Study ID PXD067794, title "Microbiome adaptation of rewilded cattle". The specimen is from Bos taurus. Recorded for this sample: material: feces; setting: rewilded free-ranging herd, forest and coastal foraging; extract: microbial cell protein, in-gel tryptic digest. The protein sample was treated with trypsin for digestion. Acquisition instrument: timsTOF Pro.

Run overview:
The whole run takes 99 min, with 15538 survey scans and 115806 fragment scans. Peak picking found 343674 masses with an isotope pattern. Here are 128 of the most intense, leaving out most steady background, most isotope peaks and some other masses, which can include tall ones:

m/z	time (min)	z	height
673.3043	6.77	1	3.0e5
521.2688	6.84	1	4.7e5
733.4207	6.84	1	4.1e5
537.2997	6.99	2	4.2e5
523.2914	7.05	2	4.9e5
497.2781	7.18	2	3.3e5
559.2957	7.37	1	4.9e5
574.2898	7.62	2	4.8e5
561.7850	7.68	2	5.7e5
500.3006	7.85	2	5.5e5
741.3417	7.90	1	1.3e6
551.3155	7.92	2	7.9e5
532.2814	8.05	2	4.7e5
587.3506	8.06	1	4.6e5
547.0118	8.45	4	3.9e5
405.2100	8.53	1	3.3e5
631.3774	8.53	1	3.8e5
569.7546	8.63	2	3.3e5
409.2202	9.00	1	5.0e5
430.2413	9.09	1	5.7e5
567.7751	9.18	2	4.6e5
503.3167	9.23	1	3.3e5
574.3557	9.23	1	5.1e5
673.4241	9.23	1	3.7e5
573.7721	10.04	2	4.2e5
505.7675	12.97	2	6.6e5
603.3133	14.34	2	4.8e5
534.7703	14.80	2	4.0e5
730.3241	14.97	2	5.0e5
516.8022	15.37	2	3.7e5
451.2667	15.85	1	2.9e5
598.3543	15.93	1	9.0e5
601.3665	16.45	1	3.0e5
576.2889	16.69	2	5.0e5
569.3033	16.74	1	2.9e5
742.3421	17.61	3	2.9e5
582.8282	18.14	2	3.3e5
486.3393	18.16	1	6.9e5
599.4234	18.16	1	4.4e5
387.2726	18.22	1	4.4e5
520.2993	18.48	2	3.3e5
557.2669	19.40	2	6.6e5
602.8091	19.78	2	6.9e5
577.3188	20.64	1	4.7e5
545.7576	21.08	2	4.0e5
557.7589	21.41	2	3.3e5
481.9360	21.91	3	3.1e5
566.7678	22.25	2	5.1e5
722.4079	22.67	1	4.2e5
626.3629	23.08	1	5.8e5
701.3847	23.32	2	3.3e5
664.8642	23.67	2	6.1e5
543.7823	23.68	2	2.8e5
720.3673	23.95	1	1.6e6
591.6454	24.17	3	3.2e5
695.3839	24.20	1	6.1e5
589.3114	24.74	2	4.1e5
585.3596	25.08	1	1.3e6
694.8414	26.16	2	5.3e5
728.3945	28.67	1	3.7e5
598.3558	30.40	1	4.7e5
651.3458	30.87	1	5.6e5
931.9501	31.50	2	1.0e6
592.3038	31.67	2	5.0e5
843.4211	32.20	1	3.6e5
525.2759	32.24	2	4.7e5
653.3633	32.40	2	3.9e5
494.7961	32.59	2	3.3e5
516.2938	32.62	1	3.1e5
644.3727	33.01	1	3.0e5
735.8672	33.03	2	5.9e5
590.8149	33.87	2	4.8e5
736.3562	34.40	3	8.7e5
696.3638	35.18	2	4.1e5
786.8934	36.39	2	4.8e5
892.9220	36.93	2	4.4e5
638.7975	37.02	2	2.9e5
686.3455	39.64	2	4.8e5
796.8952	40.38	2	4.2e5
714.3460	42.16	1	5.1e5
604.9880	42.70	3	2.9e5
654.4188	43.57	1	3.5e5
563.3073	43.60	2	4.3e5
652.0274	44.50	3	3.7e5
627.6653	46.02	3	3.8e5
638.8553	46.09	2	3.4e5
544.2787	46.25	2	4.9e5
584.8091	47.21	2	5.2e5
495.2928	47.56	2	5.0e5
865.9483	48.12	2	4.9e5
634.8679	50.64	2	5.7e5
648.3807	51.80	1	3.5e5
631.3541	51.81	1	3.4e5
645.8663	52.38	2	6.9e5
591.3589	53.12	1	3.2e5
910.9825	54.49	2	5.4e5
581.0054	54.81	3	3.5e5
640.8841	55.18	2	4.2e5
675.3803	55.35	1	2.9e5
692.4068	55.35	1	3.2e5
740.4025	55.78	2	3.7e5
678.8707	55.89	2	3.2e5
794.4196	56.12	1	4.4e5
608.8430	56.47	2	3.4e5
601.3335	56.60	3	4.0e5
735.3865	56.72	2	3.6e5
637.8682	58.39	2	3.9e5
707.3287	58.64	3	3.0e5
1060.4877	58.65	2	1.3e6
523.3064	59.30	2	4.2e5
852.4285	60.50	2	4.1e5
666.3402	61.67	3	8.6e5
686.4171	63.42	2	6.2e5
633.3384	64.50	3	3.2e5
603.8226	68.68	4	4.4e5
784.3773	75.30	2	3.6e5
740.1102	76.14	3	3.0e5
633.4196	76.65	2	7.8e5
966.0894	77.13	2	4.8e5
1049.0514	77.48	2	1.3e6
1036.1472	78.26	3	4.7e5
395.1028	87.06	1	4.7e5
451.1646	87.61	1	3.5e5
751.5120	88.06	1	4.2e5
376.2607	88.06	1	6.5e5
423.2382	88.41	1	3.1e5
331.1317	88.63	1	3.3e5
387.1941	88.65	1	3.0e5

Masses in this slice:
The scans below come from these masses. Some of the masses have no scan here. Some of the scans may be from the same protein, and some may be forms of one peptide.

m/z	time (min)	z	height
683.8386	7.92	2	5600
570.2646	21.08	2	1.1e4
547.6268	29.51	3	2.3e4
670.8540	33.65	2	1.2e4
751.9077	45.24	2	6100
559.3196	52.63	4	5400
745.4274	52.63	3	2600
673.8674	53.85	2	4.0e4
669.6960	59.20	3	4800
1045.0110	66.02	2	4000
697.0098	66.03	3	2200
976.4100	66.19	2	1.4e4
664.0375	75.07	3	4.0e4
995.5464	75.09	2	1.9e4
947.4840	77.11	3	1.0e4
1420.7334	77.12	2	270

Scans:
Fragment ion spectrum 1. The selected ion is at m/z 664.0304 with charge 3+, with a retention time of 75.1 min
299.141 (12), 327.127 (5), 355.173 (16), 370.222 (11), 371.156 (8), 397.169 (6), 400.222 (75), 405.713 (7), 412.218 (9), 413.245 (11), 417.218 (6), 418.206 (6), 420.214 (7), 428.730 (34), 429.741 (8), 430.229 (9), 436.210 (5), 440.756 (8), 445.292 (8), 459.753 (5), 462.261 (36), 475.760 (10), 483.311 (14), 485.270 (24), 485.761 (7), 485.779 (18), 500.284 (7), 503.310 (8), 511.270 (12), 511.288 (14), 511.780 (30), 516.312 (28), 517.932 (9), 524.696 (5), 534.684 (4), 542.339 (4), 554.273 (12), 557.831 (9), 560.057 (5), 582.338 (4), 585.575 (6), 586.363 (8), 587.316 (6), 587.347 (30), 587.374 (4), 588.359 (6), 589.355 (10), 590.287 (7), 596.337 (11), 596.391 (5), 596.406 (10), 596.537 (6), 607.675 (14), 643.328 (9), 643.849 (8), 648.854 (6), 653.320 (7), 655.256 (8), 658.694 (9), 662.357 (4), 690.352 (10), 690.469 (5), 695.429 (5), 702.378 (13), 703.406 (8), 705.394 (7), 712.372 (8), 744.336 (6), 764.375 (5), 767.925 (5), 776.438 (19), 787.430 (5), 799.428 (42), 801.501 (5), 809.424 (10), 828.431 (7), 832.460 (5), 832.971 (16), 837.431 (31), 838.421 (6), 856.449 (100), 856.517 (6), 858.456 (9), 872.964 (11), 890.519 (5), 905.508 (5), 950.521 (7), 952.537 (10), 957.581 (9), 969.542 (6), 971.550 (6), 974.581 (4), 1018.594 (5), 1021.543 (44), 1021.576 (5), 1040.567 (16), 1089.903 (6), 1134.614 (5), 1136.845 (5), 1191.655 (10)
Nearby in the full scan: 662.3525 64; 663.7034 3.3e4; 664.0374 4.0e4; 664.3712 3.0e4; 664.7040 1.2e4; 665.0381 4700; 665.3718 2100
Peptide call: [Gln->pyro-Glu]-QSGAIIHFIALGPDAAQAVK
Probability: 99%
Next best: none
Annotated peaks: 327.127: b4 | 400.222: y8^2 | 420.214: y9-NH3^2 | 428.730: y9^2 | 475.760: b9^2 | 485.270: y10^2 | 511.270: b10^2 | 511.780: y11-H2O^2 | 516.312: y5 | 587.316: b12-H2O^2 | 587.347: y6 | 596.337: b12^2 | 662.357: a7 | 690.352: b7 | 702.378: y7 | 799.428: y8 | 809.424: a8 | 828.431: b17-H2O^2 | 837.431: b8 | 856.449: y9 | 872.964: b18^2 | 950.521: b9 | 969.542: y10 | 1021.543: b10 | 1040.567: y11 | 1134.614: b11 | 1191.655: b12

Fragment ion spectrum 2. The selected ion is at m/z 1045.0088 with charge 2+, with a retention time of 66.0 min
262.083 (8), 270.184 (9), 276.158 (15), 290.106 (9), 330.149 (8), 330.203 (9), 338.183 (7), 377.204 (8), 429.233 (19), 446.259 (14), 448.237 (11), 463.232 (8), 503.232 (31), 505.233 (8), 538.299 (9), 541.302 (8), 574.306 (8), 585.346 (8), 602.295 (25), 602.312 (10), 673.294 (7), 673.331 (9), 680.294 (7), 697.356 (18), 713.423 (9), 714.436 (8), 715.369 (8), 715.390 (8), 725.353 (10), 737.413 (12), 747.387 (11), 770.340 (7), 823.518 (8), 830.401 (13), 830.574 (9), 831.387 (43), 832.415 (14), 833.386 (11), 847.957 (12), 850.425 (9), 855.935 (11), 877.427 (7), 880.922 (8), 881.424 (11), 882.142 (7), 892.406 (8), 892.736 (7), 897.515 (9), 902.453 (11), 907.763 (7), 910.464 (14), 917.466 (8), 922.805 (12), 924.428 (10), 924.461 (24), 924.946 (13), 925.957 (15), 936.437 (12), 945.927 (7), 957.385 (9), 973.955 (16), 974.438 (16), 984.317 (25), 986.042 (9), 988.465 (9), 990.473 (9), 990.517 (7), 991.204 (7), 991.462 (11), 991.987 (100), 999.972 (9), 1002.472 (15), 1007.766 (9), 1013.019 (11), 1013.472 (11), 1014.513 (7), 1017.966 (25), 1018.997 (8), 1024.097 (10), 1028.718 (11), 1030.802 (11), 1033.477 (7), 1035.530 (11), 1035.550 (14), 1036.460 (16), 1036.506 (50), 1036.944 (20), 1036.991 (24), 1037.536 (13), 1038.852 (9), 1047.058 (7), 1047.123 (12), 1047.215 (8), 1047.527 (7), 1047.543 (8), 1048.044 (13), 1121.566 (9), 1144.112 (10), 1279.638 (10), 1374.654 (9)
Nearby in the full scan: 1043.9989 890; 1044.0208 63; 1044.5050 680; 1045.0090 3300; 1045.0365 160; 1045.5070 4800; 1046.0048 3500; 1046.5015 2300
Peptide call: IQNM[Oxidation]VIDASTYLFEATEK
Probability: 99%
Next best: none
Annotated peaks: 276.158: y2 | 338.183: b3-H2O | 377.204: y3 | 448.237: y4 | 503.232: b4 | 538.299: b5-CH4SO | 602.295: b5 | 697.356: b6-H2O | 715.390: b6 | 830.401: b7 | 924.428: y16^2 | 988.465: b9 | 1036.506: precursor-NH3^2 | 1374.654: y12

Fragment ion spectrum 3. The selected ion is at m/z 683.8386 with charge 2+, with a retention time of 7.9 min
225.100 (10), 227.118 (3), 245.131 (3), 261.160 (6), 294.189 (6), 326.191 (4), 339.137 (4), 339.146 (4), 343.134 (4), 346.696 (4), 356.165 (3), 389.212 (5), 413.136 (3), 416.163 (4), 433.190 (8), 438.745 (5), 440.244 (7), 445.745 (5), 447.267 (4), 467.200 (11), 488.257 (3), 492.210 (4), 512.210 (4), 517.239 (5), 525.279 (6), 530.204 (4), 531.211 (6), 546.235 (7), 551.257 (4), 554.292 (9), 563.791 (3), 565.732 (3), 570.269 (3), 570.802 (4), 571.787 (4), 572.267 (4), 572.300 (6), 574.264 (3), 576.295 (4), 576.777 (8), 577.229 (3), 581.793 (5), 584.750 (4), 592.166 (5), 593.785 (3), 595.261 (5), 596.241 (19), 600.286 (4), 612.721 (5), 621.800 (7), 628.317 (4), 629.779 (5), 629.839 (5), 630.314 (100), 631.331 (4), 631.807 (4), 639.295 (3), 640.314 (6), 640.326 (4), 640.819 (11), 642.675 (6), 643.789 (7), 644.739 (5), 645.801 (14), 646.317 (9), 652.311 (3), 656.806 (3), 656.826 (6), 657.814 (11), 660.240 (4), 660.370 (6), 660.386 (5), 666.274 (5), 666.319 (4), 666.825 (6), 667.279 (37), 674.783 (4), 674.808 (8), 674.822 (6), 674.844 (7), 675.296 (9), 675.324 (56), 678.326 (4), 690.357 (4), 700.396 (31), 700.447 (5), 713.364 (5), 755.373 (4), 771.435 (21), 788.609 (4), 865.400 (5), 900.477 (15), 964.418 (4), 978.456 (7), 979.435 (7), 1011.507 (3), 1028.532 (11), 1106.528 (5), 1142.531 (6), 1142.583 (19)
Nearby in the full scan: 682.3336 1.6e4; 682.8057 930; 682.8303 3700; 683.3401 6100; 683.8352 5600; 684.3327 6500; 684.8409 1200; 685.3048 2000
Peptide call: SHNQEAPTLQNK
Probability: 99%
Next best: none
Annotated peaks: 225.100: b2 | 261.160: y2 | 339.146: b3 | 389.212: y3 | 433.190: b8^2 | 467.200: b4 | 554.292: internal-PTLQN | 571.787: y10^2 | 596.241: b5 | 631.807: y11-NH3^2 | 640.326: y11^2 | 667.279: b6 | 674.844: precursor-H2O^2 | 675.324: precursor-NH3^2 | 700.396: y6 | 771.435: y7 | 900.477: y8 | 978.456: b9 | 1011.507: y9-NH3 | 1028.532: y9 | 1106.528: b10 | 1142.583: y10

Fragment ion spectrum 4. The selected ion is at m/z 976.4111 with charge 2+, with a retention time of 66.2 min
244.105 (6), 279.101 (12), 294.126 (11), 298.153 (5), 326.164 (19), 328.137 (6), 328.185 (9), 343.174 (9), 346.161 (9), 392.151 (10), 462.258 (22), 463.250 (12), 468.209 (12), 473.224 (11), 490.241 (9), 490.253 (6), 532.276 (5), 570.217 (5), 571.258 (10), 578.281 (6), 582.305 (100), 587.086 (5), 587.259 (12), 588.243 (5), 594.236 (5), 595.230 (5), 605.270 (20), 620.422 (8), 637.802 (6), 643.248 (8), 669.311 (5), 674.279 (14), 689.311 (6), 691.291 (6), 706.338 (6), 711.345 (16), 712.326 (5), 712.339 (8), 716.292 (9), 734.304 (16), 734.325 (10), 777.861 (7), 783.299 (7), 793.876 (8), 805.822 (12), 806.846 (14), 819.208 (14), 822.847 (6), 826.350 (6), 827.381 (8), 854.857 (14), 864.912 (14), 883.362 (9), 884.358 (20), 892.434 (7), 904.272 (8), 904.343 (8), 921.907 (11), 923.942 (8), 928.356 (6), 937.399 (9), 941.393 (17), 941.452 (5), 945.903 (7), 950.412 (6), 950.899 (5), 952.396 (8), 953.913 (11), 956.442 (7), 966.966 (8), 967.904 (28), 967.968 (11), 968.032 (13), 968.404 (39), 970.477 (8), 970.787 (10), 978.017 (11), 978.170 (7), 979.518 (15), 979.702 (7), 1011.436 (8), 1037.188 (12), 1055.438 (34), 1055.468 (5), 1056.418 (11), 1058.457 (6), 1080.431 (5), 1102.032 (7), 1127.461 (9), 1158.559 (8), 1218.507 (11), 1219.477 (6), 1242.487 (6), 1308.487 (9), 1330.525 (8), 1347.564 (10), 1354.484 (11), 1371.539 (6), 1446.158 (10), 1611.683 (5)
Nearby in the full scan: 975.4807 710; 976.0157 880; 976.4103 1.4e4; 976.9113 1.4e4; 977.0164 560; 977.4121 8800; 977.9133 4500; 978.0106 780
Peptide call: WGVFDEYNDDEPFYR
Probability: 99%
Next best: none
Annotated peaks: 244.105: b2 | 343.174: b3 | 490.241: b4 | 582.305: y4 | 587.259: b5-H2O | 605.270: b5 | 674.279: y10^2 | 711.345: y5 | 716.292: b6-H2O | 734.304: b6 | 854.857: y13^2 | 883.362: y14^2 | 941.393: y7 | 967.904: precursor-NH3^2 | 968.404: precursor-NH3^2 M+1 | 1011.436: b8 | 1055.438: y8 | 1218.507: y9 | 1330.525: y10-NH3 | 1347.564: y10

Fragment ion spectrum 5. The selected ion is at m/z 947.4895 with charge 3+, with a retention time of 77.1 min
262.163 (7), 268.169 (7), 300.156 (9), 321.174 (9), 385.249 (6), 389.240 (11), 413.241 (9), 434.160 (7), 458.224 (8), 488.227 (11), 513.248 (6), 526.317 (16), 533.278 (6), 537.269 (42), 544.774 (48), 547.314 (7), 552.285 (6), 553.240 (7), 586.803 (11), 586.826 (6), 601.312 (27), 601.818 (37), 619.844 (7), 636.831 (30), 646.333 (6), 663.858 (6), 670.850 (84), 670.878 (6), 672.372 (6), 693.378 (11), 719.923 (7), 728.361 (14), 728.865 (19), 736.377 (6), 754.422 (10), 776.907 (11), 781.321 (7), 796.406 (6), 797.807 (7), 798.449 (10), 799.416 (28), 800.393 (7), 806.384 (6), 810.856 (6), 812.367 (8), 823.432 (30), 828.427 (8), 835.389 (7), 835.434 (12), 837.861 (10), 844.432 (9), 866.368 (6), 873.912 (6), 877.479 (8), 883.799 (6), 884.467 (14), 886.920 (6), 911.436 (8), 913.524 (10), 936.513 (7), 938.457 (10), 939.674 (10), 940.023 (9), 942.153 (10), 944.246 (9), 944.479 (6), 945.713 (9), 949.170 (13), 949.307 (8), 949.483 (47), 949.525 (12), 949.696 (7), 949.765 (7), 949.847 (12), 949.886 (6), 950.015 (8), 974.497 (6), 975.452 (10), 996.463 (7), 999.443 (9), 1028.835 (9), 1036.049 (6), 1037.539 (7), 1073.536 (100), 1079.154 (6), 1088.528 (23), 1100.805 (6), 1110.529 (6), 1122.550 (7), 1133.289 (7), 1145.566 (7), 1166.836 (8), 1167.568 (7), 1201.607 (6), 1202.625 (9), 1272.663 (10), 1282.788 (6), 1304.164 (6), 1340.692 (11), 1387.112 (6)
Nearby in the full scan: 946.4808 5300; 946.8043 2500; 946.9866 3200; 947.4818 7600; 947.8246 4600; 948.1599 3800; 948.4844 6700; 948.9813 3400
Peptide call: LNNNGYEGIIIAIDPAVPEDETLIEK
Probability: 90%
Next best: none
Annotated peaks: 300.156: internal-EGI | 389.240: y3 | 413.241: internal-EGII | 513.248: b5 | 537.269: y9^2 | 586.803: y10^2 | 670.850: y12^2 | 728.361: y13^2 | 728.865: y13^2 M+1 | 975.452: b9 | 1073.536: y9 | 1088.528: b10 | 1201.607: b11 | 1272.663: b12 | 1340.692: y12

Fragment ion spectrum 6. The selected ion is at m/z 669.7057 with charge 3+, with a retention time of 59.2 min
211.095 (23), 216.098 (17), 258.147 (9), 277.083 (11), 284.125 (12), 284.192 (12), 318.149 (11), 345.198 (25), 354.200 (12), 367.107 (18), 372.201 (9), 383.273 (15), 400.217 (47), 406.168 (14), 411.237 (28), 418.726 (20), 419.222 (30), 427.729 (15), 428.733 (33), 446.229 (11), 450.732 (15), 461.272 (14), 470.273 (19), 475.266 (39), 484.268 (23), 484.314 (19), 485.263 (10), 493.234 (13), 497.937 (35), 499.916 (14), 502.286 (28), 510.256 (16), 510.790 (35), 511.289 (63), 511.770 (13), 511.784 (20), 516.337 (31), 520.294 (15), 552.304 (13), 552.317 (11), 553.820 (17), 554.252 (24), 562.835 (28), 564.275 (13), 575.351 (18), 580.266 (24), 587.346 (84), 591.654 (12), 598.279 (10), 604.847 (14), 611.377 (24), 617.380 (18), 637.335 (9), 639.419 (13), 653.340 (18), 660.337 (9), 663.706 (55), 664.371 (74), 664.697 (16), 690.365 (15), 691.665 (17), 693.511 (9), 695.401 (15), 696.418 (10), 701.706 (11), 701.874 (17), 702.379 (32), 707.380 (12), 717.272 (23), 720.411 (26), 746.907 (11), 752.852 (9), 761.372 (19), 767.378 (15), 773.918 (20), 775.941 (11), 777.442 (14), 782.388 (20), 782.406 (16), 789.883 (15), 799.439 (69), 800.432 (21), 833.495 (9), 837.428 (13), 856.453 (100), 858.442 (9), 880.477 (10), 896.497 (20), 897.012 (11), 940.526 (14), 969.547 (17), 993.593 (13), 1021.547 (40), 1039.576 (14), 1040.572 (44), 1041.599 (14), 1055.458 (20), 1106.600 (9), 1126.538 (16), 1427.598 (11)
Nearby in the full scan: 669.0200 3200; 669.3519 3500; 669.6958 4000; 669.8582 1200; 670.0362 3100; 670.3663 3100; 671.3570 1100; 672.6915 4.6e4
Against scan 1, this peptide measures about 17.03 Da heavier. Recurring here: that scan's y7, y8, y8^2, y9, y9^2, y10, y10^2 and y11. Moved by the same mass, divided by the ion's charge: scan 1's b7 to 707.380, b9^2 to 484.268, b12^2 to 604.847.
Peptide call: QSGAIIHFIALGPDAAQAVK
Probability: 99%
Next best: none
Annotated peaks: 216.098: b2 | 284.125: internal-PDA | 354.200: b7^2 | 400.217: y8^2 | 418.726: b8-H2O^2 | 419.222: b8-NH3^2 | 427.729: b8^2 | 428.733: y9^2 | 475.266: b9-H2O^2 | 484.268: b9^2 | 485.263: y10^2 | 510.790: b10-H2O^2 | 511.784: y11-H2O^2 | 552.317: b6-H2O | 587.346: y6 | 604.847: b12^2 | 663.706: precursor-H2O^3 | 690.365: b7-NH3 | 701.874: b14-H2O^2 | 702.379: y7 | 707.380: b7 | 775.941: y15^2 | 782.406: y8-NH3 | 799.439: y8 | 837.428: b8-NH3 | 856.453: y9 | 896.497: y18^2 | 969.547: y10 | 1021.547: b10-NH3 | 1040.572: y11

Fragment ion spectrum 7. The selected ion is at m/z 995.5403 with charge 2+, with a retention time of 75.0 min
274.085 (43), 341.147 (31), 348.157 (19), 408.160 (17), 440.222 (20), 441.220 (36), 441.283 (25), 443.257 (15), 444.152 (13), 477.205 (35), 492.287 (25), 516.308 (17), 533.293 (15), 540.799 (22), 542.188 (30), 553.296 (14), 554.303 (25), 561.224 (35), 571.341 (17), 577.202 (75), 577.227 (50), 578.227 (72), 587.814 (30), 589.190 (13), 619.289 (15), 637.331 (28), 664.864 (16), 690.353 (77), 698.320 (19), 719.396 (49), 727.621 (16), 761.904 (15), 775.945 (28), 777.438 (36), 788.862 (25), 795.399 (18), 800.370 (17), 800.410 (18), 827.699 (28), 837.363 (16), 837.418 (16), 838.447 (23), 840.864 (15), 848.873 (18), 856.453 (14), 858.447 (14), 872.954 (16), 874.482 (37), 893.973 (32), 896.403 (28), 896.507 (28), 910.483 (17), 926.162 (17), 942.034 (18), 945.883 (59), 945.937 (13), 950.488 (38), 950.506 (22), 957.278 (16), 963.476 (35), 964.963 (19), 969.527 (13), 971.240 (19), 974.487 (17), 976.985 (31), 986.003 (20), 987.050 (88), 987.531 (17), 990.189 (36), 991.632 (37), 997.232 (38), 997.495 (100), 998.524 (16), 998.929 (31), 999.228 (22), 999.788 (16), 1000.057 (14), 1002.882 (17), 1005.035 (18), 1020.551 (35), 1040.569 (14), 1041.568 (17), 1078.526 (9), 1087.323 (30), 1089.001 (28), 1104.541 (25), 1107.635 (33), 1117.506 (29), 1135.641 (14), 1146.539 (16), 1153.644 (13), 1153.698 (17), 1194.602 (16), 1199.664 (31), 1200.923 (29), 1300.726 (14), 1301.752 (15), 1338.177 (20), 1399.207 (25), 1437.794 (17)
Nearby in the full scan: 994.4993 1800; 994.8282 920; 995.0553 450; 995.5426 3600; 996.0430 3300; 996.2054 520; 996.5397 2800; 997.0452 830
Same neutral mass as scan 1, at another charge and at about the same time. The peaks in common include that scan's b7, b8, b9, b18^2, y5, y9, y10 and y11.
Peptide call: [Gln->pyro-Glu]-QSGAIIHFIALGPDAAQAVK
Probability: 99%
Next best: none
Annotated peaks: 440.222: b5 | 516.308: y5 | 553.296: b6 | 587.814: b12-NH3^2 | 690.353: b7 | 719.396: y14^2 | 775.945: y15^2 | 837.418: b8 | 838.447: y9-H2O | 856.453: y9 | 872.954: b18^2 | 896.507: y18^2 | 950.506: b9 | 969.527: y10 | 1040.569: y11 | 1041.568: y11 M+1 | 1135.641: y12-H2O | 1153.644: y12 | 1300.726: y13 | 1437.794: y14

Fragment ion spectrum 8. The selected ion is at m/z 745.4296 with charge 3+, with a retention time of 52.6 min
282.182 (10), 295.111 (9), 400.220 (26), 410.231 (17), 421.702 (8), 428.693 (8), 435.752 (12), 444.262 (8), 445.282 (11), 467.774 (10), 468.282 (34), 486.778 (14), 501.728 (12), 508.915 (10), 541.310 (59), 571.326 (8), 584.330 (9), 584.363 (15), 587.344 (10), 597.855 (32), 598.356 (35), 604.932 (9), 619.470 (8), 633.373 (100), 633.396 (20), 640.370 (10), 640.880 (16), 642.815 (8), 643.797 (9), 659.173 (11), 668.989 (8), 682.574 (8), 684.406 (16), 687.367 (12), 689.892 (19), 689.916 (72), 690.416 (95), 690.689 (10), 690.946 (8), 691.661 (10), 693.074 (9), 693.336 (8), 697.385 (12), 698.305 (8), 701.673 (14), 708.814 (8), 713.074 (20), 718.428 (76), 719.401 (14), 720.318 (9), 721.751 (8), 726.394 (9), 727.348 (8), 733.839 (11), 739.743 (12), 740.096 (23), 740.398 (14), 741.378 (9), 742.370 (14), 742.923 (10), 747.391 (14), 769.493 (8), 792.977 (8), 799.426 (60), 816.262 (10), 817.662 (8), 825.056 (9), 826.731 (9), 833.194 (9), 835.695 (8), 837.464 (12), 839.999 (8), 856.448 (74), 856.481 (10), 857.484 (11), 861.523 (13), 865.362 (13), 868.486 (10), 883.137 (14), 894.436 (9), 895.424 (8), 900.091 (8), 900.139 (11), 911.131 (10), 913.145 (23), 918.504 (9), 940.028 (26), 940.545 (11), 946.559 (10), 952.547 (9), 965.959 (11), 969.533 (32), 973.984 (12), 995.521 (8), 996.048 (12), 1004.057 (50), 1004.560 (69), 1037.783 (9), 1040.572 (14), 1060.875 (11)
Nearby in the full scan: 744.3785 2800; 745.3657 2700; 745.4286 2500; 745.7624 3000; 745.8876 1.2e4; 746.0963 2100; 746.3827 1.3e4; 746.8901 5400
Against scan 6, the neutral mass is about 227.17 Da heavier. Recurring here: scan 6's y6, y8, y8^2, y9, y10 and y11. Shifted by that mass, divided by the ion's charge: scan 6's b7^2 to 467.774 (b9^2 here), b8^2 to 541.310 (b10^2 here), b9^2 to 597.855 (b11^2 here), b12^2 to 718.428 (b14^2 here).
Peptide call: VKQSGAIIHFIALGPDAAQAVK
Probability: 99%
Next best: none
Annotated peaks: 400.220: y8^2 | 445.282: y4 | 467.774: b9^2 | 541.310: b10^2 | 571.326: b6 | 587.344: y6 | 597.855: b11^2 | 598.356: b11^2 M+1 | 633.373: b12^2 | 684.406: b7 | 689.916: b13^2 | 690.416: b13^2 M+1 | 718.428: b14^2 | 719.401: y14^2 | 739.743: precursor-NH3^3 | 799.426: y8 | 856.448: y9 | 940.028: y19^2 | 969.533: y10 | 1004.057: y20^2 | 1004.560: y20^2 M+1 | 1040.572: y11

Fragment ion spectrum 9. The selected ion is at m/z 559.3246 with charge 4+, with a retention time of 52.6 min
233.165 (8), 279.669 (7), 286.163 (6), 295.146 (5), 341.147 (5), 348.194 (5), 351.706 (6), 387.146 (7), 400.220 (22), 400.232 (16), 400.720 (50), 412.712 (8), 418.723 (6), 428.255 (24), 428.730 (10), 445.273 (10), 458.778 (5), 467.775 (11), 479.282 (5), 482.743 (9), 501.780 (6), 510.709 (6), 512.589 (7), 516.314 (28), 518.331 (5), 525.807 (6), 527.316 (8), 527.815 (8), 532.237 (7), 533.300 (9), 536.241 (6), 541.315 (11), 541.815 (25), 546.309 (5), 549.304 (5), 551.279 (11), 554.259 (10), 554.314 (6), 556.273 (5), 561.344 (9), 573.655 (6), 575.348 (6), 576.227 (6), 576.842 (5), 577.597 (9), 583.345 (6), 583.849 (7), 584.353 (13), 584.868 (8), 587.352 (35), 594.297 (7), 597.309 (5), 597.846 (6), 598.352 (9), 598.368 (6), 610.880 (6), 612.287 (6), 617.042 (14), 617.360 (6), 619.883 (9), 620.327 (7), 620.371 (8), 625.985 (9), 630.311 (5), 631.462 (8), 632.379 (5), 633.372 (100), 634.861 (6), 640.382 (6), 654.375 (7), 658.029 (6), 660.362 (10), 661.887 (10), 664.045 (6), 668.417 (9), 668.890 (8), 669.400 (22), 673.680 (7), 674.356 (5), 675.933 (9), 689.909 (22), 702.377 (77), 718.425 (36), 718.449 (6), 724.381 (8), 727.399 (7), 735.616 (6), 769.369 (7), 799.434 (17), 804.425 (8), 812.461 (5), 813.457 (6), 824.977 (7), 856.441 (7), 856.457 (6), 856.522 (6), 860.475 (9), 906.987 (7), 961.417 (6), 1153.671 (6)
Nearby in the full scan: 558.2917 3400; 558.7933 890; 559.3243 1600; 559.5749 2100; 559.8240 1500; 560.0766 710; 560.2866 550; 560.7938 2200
The same neutral mass as scan 8, in a different charge state and at about the same time. Shared peaks include that scan's b12^2, b13^2, b14^2, y4, y6, y8, y8^2 and y9.
Peptide call: VKQSGAIIHFIALGPDAAQAVK
Probability: 99%
Next best: none
Annotated peaks: 286.163: b6^2 | 341.147: internal-GPDA | 400.220: y8^2 | 428.255: y4-NH3 | 428.730: y9^2 | 445.273: y4 | 458.778: b9-H2O^2 | 467.775: b9^2 | 479.282: b14^3 | 516.314: y5 | 541.315: b10^2 | 554.259: internal-PDAAQA | 573.655: b17^3 | 587.352: y6 | 597.846: b11^2 | 598.352: b11^2 M+1 | 633.372: b12^2 | 689.909: b13^2 | 702.377: y7 | 718.425: b14^2 | 799.434: y8 | 856.457: y9 | 1153.671: y12

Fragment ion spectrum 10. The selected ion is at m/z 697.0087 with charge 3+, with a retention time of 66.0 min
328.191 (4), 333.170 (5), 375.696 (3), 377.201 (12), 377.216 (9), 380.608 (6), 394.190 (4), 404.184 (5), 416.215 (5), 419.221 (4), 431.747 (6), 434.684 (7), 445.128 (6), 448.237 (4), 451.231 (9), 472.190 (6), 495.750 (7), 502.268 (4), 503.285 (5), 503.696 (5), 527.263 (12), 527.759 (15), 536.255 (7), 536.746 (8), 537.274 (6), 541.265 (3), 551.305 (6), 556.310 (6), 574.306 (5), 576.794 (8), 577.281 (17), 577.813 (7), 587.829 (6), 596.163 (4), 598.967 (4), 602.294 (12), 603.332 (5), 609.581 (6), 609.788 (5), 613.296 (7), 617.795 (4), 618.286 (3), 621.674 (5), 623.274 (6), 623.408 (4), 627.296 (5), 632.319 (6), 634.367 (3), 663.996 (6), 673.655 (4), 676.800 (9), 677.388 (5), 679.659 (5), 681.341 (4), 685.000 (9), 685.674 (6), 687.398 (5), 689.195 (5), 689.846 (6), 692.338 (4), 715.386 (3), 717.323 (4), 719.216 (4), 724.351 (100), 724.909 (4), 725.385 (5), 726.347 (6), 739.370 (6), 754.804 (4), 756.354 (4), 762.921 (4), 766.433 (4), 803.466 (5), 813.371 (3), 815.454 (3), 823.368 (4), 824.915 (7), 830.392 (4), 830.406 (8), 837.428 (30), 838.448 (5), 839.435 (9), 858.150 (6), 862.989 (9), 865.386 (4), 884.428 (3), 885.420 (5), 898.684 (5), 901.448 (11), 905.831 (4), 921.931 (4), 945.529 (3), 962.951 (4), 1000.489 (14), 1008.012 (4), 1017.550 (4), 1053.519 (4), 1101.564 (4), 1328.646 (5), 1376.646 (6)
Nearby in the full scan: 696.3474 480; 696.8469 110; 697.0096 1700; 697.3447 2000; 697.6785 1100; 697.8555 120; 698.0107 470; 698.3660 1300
Same neutral mass as scan 2, in a different charge state and at about the same time. The peaks in common include scan 2's b5, b6, b7, y3 and y4.
Peptide call: IQNM[Oxidation]VIDASTYLFEATEK
Probability: 99%
Next best: none
Annotated peaks: 377.201: y3 | 419.221: y7^2 | 448.237: y4 | 577.281: y5 | 602.294: b5 | 715.386: b6 | 724.351: y6 | 813.371: b7-NH3 | 830.406: b7 | 837.428: y7 | 884.428: b8-NH3 | 901.448: b8 | 1000.489: y8 | 1101.564: y9

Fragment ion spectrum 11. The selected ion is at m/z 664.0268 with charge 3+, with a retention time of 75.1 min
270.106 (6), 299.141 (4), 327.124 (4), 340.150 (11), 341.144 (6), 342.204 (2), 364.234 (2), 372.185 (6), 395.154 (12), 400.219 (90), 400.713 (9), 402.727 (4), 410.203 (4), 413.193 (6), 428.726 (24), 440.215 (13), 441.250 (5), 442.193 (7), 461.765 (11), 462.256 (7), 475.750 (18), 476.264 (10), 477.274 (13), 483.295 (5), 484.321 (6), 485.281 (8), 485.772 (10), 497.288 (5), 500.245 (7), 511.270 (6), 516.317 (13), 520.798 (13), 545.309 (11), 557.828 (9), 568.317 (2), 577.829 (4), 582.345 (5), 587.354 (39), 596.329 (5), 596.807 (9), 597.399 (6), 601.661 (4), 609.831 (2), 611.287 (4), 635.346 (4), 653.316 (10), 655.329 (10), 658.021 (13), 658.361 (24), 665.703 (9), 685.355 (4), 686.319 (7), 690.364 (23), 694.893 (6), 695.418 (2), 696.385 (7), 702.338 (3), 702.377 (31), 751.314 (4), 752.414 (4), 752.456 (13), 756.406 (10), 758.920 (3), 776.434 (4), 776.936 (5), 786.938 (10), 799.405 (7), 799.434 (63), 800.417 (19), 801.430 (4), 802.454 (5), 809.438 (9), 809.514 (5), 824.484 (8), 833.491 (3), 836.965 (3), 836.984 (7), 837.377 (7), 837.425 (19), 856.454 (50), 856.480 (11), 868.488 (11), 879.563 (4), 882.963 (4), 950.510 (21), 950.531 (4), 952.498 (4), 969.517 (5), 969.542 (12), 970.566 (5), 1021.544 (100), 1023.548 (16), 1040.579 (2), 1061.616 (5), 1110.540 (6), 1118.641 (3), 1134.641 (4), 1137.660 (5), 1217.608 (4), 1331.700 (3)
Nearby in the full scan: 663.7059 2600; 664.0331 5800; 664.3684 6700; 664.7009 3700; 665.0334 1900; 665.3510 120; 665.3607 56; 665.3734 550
Same neutral mass as scan 7, in a different charge state and at about the same time. Recurring here: that scan's b5, b7, b8, b9, y5, y9, y10 and y11.
Peptide call: [Gln->pyro-Glu]-QSGAIIHFIALGPDAAQAVK
Probability: 99%
Next best: none
Annotated peaks: 327.124: b4 | 341.144: internal-GPDA | 364.234: internal-IIH | 400.219: y8^2 | 428.726: y9^2 | 440.215: b5 | 475.750: b9^2 | 476.264: y10-H2O^2 | 485.281: y10^2 | 511.270: b10^2 | 516.317: y5 | 520.798: y11^2 | 568.317: y12-H2O^2 | 587.354: y6 | 596.329: b12^2 | 658.021: precursor-H2O^3 | 658.361: precursor-NH3^3 | 685.355: y7-NH3 | 690.364: b7 | 702.377: y7 | 799.434: y8 | 837.425: b8 | 856.454: y9 | 950.510: b9 | 952.498: y10-NH3 | 969.542: y10 | 1021.544: b10 | 1023.548: y11-NH3 | 1040.579: y11 | 1134.641: b11

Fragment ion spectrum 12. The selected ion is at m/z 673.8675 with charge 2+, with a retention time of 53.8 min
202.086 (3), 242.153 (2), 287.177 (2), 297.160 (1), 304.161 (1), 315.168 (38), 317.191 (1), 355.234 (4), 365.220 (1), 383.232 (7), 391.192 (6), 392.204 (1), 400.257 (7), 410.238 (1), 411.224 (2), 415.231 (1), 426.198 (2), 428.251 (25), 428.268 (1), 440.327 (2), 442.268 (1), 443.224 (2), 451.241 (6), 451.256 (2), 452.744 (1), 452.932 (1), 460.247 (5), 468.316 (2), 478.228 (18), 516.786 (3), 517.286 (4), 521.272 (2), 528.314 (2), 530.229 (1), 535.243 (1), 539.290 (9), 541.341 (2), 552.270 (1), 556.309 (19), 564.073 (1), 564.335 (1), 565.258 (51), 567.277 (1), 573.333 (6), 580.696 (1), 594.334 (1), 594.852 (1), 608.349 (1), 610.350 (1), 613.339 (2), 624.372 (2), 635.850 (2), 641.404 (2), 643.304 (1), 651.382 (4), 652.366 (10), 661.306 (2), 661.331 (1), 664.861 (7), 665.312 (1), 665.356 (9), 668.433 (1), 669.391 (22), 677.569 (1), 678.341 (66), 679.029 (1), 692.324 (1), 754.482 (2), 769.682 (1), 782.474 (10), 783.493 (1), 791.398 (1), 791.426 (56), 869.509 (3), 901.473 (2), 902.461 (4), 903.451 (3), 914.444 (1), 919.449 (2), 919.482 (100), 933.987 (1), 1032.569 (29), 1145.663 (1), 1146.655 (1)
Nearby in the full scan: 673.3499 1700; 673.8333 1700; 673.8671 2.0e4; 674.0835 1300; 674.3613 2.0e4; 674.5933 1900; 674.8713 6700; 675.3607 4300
Peptide call: SNLIQIISSSER
Probability: 99%
Next best: none
Annotated peaks: 202.086: b2 | 287.177: a3 | 297.160: b3-H2O | 304.161: y2 | 315.168: b3 | 355.234: internal-LIQ | 391.192: y3 | 400.257: a4 | 410.238: b4-H2O | 411.224: b4-NH3 | 428.251: b4 | 442.268: internal-QIIS | 451.241: y8-H2O^2 | 460.247: y8^2 | 468.316: internal-LIQI | 478.228: y4 | 516.786: y9^2 | 517.286: y9^2 M+1 | 528.314: a5 | 539.290: b5-NH3 | 556.309: b5 | 564.335: y10-H2O^2 | 565.258: y5 | 573.333: y10^2 | 651.382: b6-H2O | 652.366: b6-NH3 | 661.306: y6-NH3 | 664.861: precursor-H2O^2 | 665.356: precursor-NH3^2 | 669.391: b6 | 678.341: y6 | 754.482: a7 | 782.474: b7 | 791.426: y7 | 869.509: b8 | 901.473: y8-H2O | 902.461: y8-NH3 | 919.482: y8 | 1032.569: y9 | 1145.663: y10

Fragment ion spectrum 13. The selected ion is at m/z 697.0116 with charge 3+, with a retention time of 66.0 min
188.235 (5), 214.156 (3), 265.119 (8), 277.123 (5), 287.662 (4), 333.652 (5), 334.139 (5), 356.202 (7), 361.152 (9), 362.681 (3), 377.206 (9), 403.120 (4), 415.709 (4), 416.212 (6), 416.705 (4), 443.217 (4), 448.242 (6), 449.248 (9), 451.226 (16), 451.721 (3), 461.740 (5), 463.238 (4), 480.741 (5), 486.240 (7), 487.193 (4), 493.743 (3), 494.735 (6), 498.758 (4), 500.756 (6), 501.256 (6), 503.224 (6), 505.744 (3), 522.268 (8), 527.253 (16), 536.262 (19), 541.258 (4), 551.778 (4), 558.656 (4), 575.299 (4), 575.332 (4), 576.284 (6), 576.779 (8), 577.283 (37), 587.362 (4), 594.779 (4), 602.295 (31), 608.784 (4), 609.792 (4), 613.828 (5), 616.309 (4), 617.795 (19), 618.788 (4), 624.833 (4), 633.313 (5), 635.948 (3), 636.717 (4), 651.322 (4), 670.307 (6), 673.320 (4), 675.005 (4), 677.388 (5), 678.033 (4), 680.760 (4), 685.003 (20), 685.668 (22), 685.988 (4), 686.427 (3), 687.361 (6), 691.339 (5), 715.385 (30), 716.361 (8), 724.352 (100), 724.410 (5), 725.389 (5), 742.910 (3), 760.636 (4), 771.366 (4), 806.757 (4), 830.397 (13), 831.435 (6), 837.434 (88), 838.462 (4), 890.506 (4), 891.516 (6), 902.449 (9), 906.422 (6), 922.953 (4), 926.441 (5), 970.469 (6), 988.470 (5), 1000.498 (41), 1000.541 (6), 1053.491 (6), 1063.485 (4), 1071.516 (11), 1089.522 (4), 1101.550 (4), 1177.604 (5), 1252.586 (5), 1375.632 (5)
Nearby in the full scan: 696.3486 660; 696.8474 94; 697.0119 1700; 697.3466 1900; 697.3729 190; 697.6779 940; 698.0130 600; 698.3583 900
The same precursor as scan 10 and at about the same time. Shared peaks include that scan's b7, y3, y4, y5, y6, y7, y8 and y9.
Peptide call: IQNM[Oxidation]VIDASTYLFEATEK
Probability: 99%
Next best: none
Annotated peaks: 214.156: a2 | 265.119: internal-TY | 361.152: internal-NM[Oxidation]V | 362.681: y6^2 | 377.206: y3 | 448.242: y4 | 500.756: y8^2 | 501.256: y8^2 M+1 | 503.224: b4 | 577.283: y5 | 602.295: b5 | 691.339: precursor-NH3^3 | 715.385: b6 | 724.352: y6 | 830.397: b7 | 837.434: y7 | 970.469: b9-H2O | 988.470: b9 | 1000.498: y8 | 1071.516: b10-H2O | 1089.522: b10 | 1101.550: y9 | 1252.586: b11

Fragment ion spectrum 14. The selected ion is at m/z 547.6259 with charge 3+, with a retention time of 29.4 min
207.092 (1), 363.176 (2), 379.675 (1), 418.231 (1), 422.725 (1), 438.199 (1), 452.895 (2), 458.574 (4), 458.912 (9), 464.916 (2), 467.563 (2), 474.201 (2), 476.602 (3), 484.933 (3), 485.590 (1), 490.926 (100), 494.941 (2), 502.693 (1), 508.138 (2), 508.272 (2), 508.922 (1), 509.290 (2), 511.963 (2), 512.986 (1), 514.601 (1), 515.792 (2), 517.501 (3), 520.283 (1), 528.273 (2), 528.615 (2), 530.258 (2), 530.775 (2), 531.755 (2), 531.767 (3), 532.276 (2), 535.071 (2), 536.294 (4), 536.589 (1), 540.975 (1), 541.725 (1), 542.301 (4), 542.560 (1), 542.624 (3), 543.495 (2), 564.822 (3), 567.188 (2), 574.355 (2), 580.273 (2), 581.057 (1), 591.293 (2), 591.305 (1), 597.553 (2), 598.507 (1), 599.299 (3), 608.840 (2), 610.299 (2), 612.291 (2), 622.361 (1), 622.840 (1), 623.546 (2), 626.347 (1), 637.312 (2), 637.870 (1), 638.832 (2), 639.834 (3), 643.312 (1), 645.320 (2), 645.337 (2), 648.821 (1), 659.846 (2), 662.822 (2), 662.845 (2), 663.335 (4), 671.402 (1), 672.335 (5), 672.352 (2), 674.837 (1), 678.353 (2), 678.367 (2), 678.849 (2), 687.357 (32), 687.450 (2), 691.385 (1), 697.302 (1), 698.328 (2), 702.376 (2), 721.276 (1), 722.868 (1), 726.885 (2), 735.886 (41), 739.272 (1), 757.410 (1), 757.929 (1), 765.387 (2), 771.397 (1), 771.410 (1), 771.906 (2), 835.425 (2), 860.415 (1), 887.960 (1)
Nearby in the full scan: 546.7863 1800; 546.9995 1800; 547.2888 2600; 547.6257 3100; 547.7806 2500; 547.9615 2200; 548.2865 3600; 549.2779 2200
Peptide call: VAPPTLPGRDEPYTK
Probability: 70%
Next best: none
Annotated peaks: 458.574: y12^3 | 490.926: y13^3 | 508.272: y4 | 514.601: y14^3 | 531.767: y9^2 | 637.312: y5 | 638.832: y11^2 | 678.353: y12-H2O^2 | 678.849: y12-NH3^2 | 687.357: y12^2 | 726.885: y13-H2O^2 | 735.886: y13^2 | 771.397: y14^2

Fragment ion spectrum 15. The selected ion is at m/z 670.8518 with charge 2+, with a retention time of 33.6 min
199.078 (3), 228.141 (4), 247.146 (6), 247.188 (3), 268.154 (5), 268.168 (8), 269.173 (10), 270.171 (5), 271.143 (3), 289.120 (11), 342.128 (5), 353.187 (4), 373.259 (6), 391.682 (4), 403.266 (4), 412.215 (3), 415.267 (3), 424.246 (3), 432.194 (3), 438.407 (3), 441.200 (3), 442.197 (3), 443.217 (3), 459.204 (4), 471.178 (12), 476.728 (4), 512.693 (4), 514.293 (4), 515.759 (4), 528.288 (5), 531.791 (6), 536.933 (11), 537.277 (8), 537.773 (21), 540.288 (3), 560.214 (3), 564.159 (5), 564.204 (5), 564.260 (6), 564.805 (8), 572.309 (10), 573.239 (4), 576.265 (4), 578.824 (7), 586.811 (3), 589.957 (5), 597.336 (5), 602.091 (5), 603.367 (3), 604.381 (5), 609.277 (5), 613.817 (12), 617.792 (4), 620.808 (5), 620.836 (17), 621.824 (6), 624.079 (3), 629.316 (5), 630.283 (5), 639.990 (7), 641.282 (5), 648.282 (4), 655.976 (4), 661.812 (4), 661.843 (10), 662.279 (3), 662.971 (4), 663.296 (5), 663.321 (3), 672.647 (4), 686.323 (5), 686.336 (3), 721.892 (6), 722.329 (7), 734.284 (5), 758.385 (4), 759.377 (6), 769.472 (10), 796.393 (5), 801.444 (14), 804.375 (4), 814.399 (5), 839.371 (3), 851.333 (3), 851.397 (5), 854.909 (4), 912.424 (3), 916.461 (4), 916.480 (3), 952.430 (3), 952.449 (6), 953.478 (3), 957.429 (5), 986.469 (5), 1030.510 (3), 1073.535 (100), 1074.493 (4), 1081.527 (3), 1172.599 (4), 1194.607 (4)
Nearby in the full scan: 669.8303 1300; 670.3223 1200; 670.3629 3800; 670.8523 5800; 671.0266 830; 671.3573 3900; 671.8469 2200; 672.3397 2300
Compared with scan 5, this peptide measures about 1499.76 Da lighter. Recurring here: scan 5's y9, y9^2 and y10^2.
Peptide call: PAVPEDETLIEK
Probability: 95%
Next best: none
Annotated peaks: 268.168: b3 | 342.128: internal-PED | 441.200: internal-VPED | 459.204: internal-DETL | 537.277: y9^2 | 586.811: y10^2 | 603.367: y5 | 609.277: b6 | 613.817: y11-NH3^2 | 661.843: precursor-H2O^2 | 839.371: b8 | 952.449: b9 | 1073.535: y9 | 1172.599: y10 | 1194.607: b11

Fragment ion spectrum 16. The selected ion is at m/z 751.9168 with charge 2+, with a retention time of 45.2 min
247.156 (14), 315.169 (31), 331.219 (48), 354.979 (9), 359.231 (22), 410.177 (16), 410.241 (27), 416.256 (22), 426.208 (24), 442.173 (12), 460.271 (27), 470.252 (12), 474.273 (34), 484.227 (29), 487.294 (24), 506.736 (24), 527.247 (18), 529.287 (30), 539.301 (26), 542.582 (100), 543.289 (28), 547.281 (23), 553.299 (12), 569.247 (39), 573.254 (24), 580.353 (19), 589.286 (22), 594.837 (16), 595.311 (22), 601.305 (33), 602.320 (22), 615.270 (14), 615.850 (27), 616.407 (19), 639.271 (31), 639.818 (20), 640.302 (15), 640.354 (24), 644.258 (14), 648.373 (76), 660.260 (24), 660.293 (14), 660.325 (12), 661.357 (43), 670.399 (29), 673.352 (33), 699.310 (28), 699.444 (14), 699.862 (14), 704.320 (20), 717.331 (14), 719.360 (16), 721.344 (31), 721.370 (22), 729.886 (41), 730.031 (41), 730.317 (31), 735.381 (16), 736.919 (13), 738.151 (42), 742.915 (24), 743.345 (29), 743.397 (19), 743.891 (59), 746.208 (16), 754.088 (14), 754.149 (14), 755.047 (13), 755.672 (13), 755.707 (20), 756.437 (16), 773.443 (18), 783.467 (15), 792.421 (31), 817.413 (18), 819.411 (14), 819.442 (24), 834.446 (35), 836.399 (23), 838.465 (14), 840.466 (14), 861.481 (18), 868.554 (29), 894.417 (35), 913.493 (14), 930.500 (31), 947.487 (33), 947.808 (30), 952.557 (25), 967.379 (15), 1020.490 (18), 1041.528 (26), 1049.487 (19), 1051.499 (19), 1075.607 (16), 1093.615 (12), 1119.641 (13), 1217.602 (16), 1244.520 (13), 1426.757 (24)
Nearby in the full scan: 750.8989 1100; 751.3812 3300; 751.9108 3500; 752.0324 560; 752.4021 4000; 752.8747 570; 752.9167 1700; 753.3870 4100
Compared with scan 12, this peptide measures about 156.10 Da heavier. Recurring here: that scan's b3. Shifted by that mass, divided by the ion's charge: that scan's y2 to 460.271 (y3 here), y5 to 721.370 (y6 here), y6 to 834.446 (y7 here), y9^2 to 594.837 (y10^2 here).
Peptide call: SNLIQIISSSERR
Probability: 99%
Next best: none
Annotated peaks: 315.169: b3 | 331.219: y2 | 410.241: b4-H2O | 460.271: y3 | 474.273: y8^2 | 529.287: y4-H2O | 594.837: y10^2 | 704.320: y6-NH3 | 721.370: y6 | 742.915: precursor-H2O^2 | 743.397: precursor-NH3^2 | 817.413: y7-NH3 | 834.446: y7 | 930.500: y8-NH3 | 1075.607: y9

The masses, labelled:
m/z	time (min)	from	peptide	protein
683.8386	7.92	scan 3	SHNQEAPTLQNK	CLCA4
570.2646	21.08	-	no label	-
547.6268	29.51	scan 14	VAPPTLPGRDEPYTK (uncertain)	CLCA4, if the peptide is right
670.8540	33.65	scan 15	PAVPEDETLIEK	CLCA4
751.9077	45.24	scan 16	SNLIQIISSSERR	CLCA4
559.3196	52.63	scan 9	VKQSGAIIHFIALGPDAAQAVK	CLCA4
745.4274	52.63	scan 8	VKQSGAIIHFIALGPDAAQAVK	CLCA4
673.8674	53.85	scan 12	SNLIQIISSSER	CLCA4
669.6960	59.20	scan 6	QSGAIIHFIALGPDAAQAVK	CLCA4
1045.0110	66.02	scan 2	IQNM[Oxidation]VIDASTYLFEATEK	CLCA4
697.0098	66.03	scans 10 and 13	IQNM[Oxidation]VIDASTYLFEATEK	CLCA4
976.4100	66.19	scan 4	WGVFDEYNDDEPFYR	CLCA4
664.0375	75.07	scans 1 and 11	[Gln->pyro-Glu]-QSGAIIHFIALGPDAAQAVK	CLCA4
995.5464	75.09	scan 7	[Gln->pyro-Glu]-QSGAIIHFIALGPDAAQAVK	CLCA4
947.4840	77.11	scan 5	LNNNGYEGIIIAIDPAVPEDETLIEK	CLCA4
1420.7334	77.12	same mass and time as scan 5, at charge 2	LNNNGYEGIIIAIDPAVPEDETLIEK	CLCA4

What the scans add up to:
- Scans 1, 2, 3, 4, 5, 6, 7, 8, 9, 10, 11, 12, 13, 15 and 16: 9 peptides of Calcium-activated chloride channel regulator 1 (CLCA4, Q3SYU0). These scans cover residues 26-69, 162-176, 255-266, 358-370 and 427-448 of its 933 residues. Scan 14 may belong here too.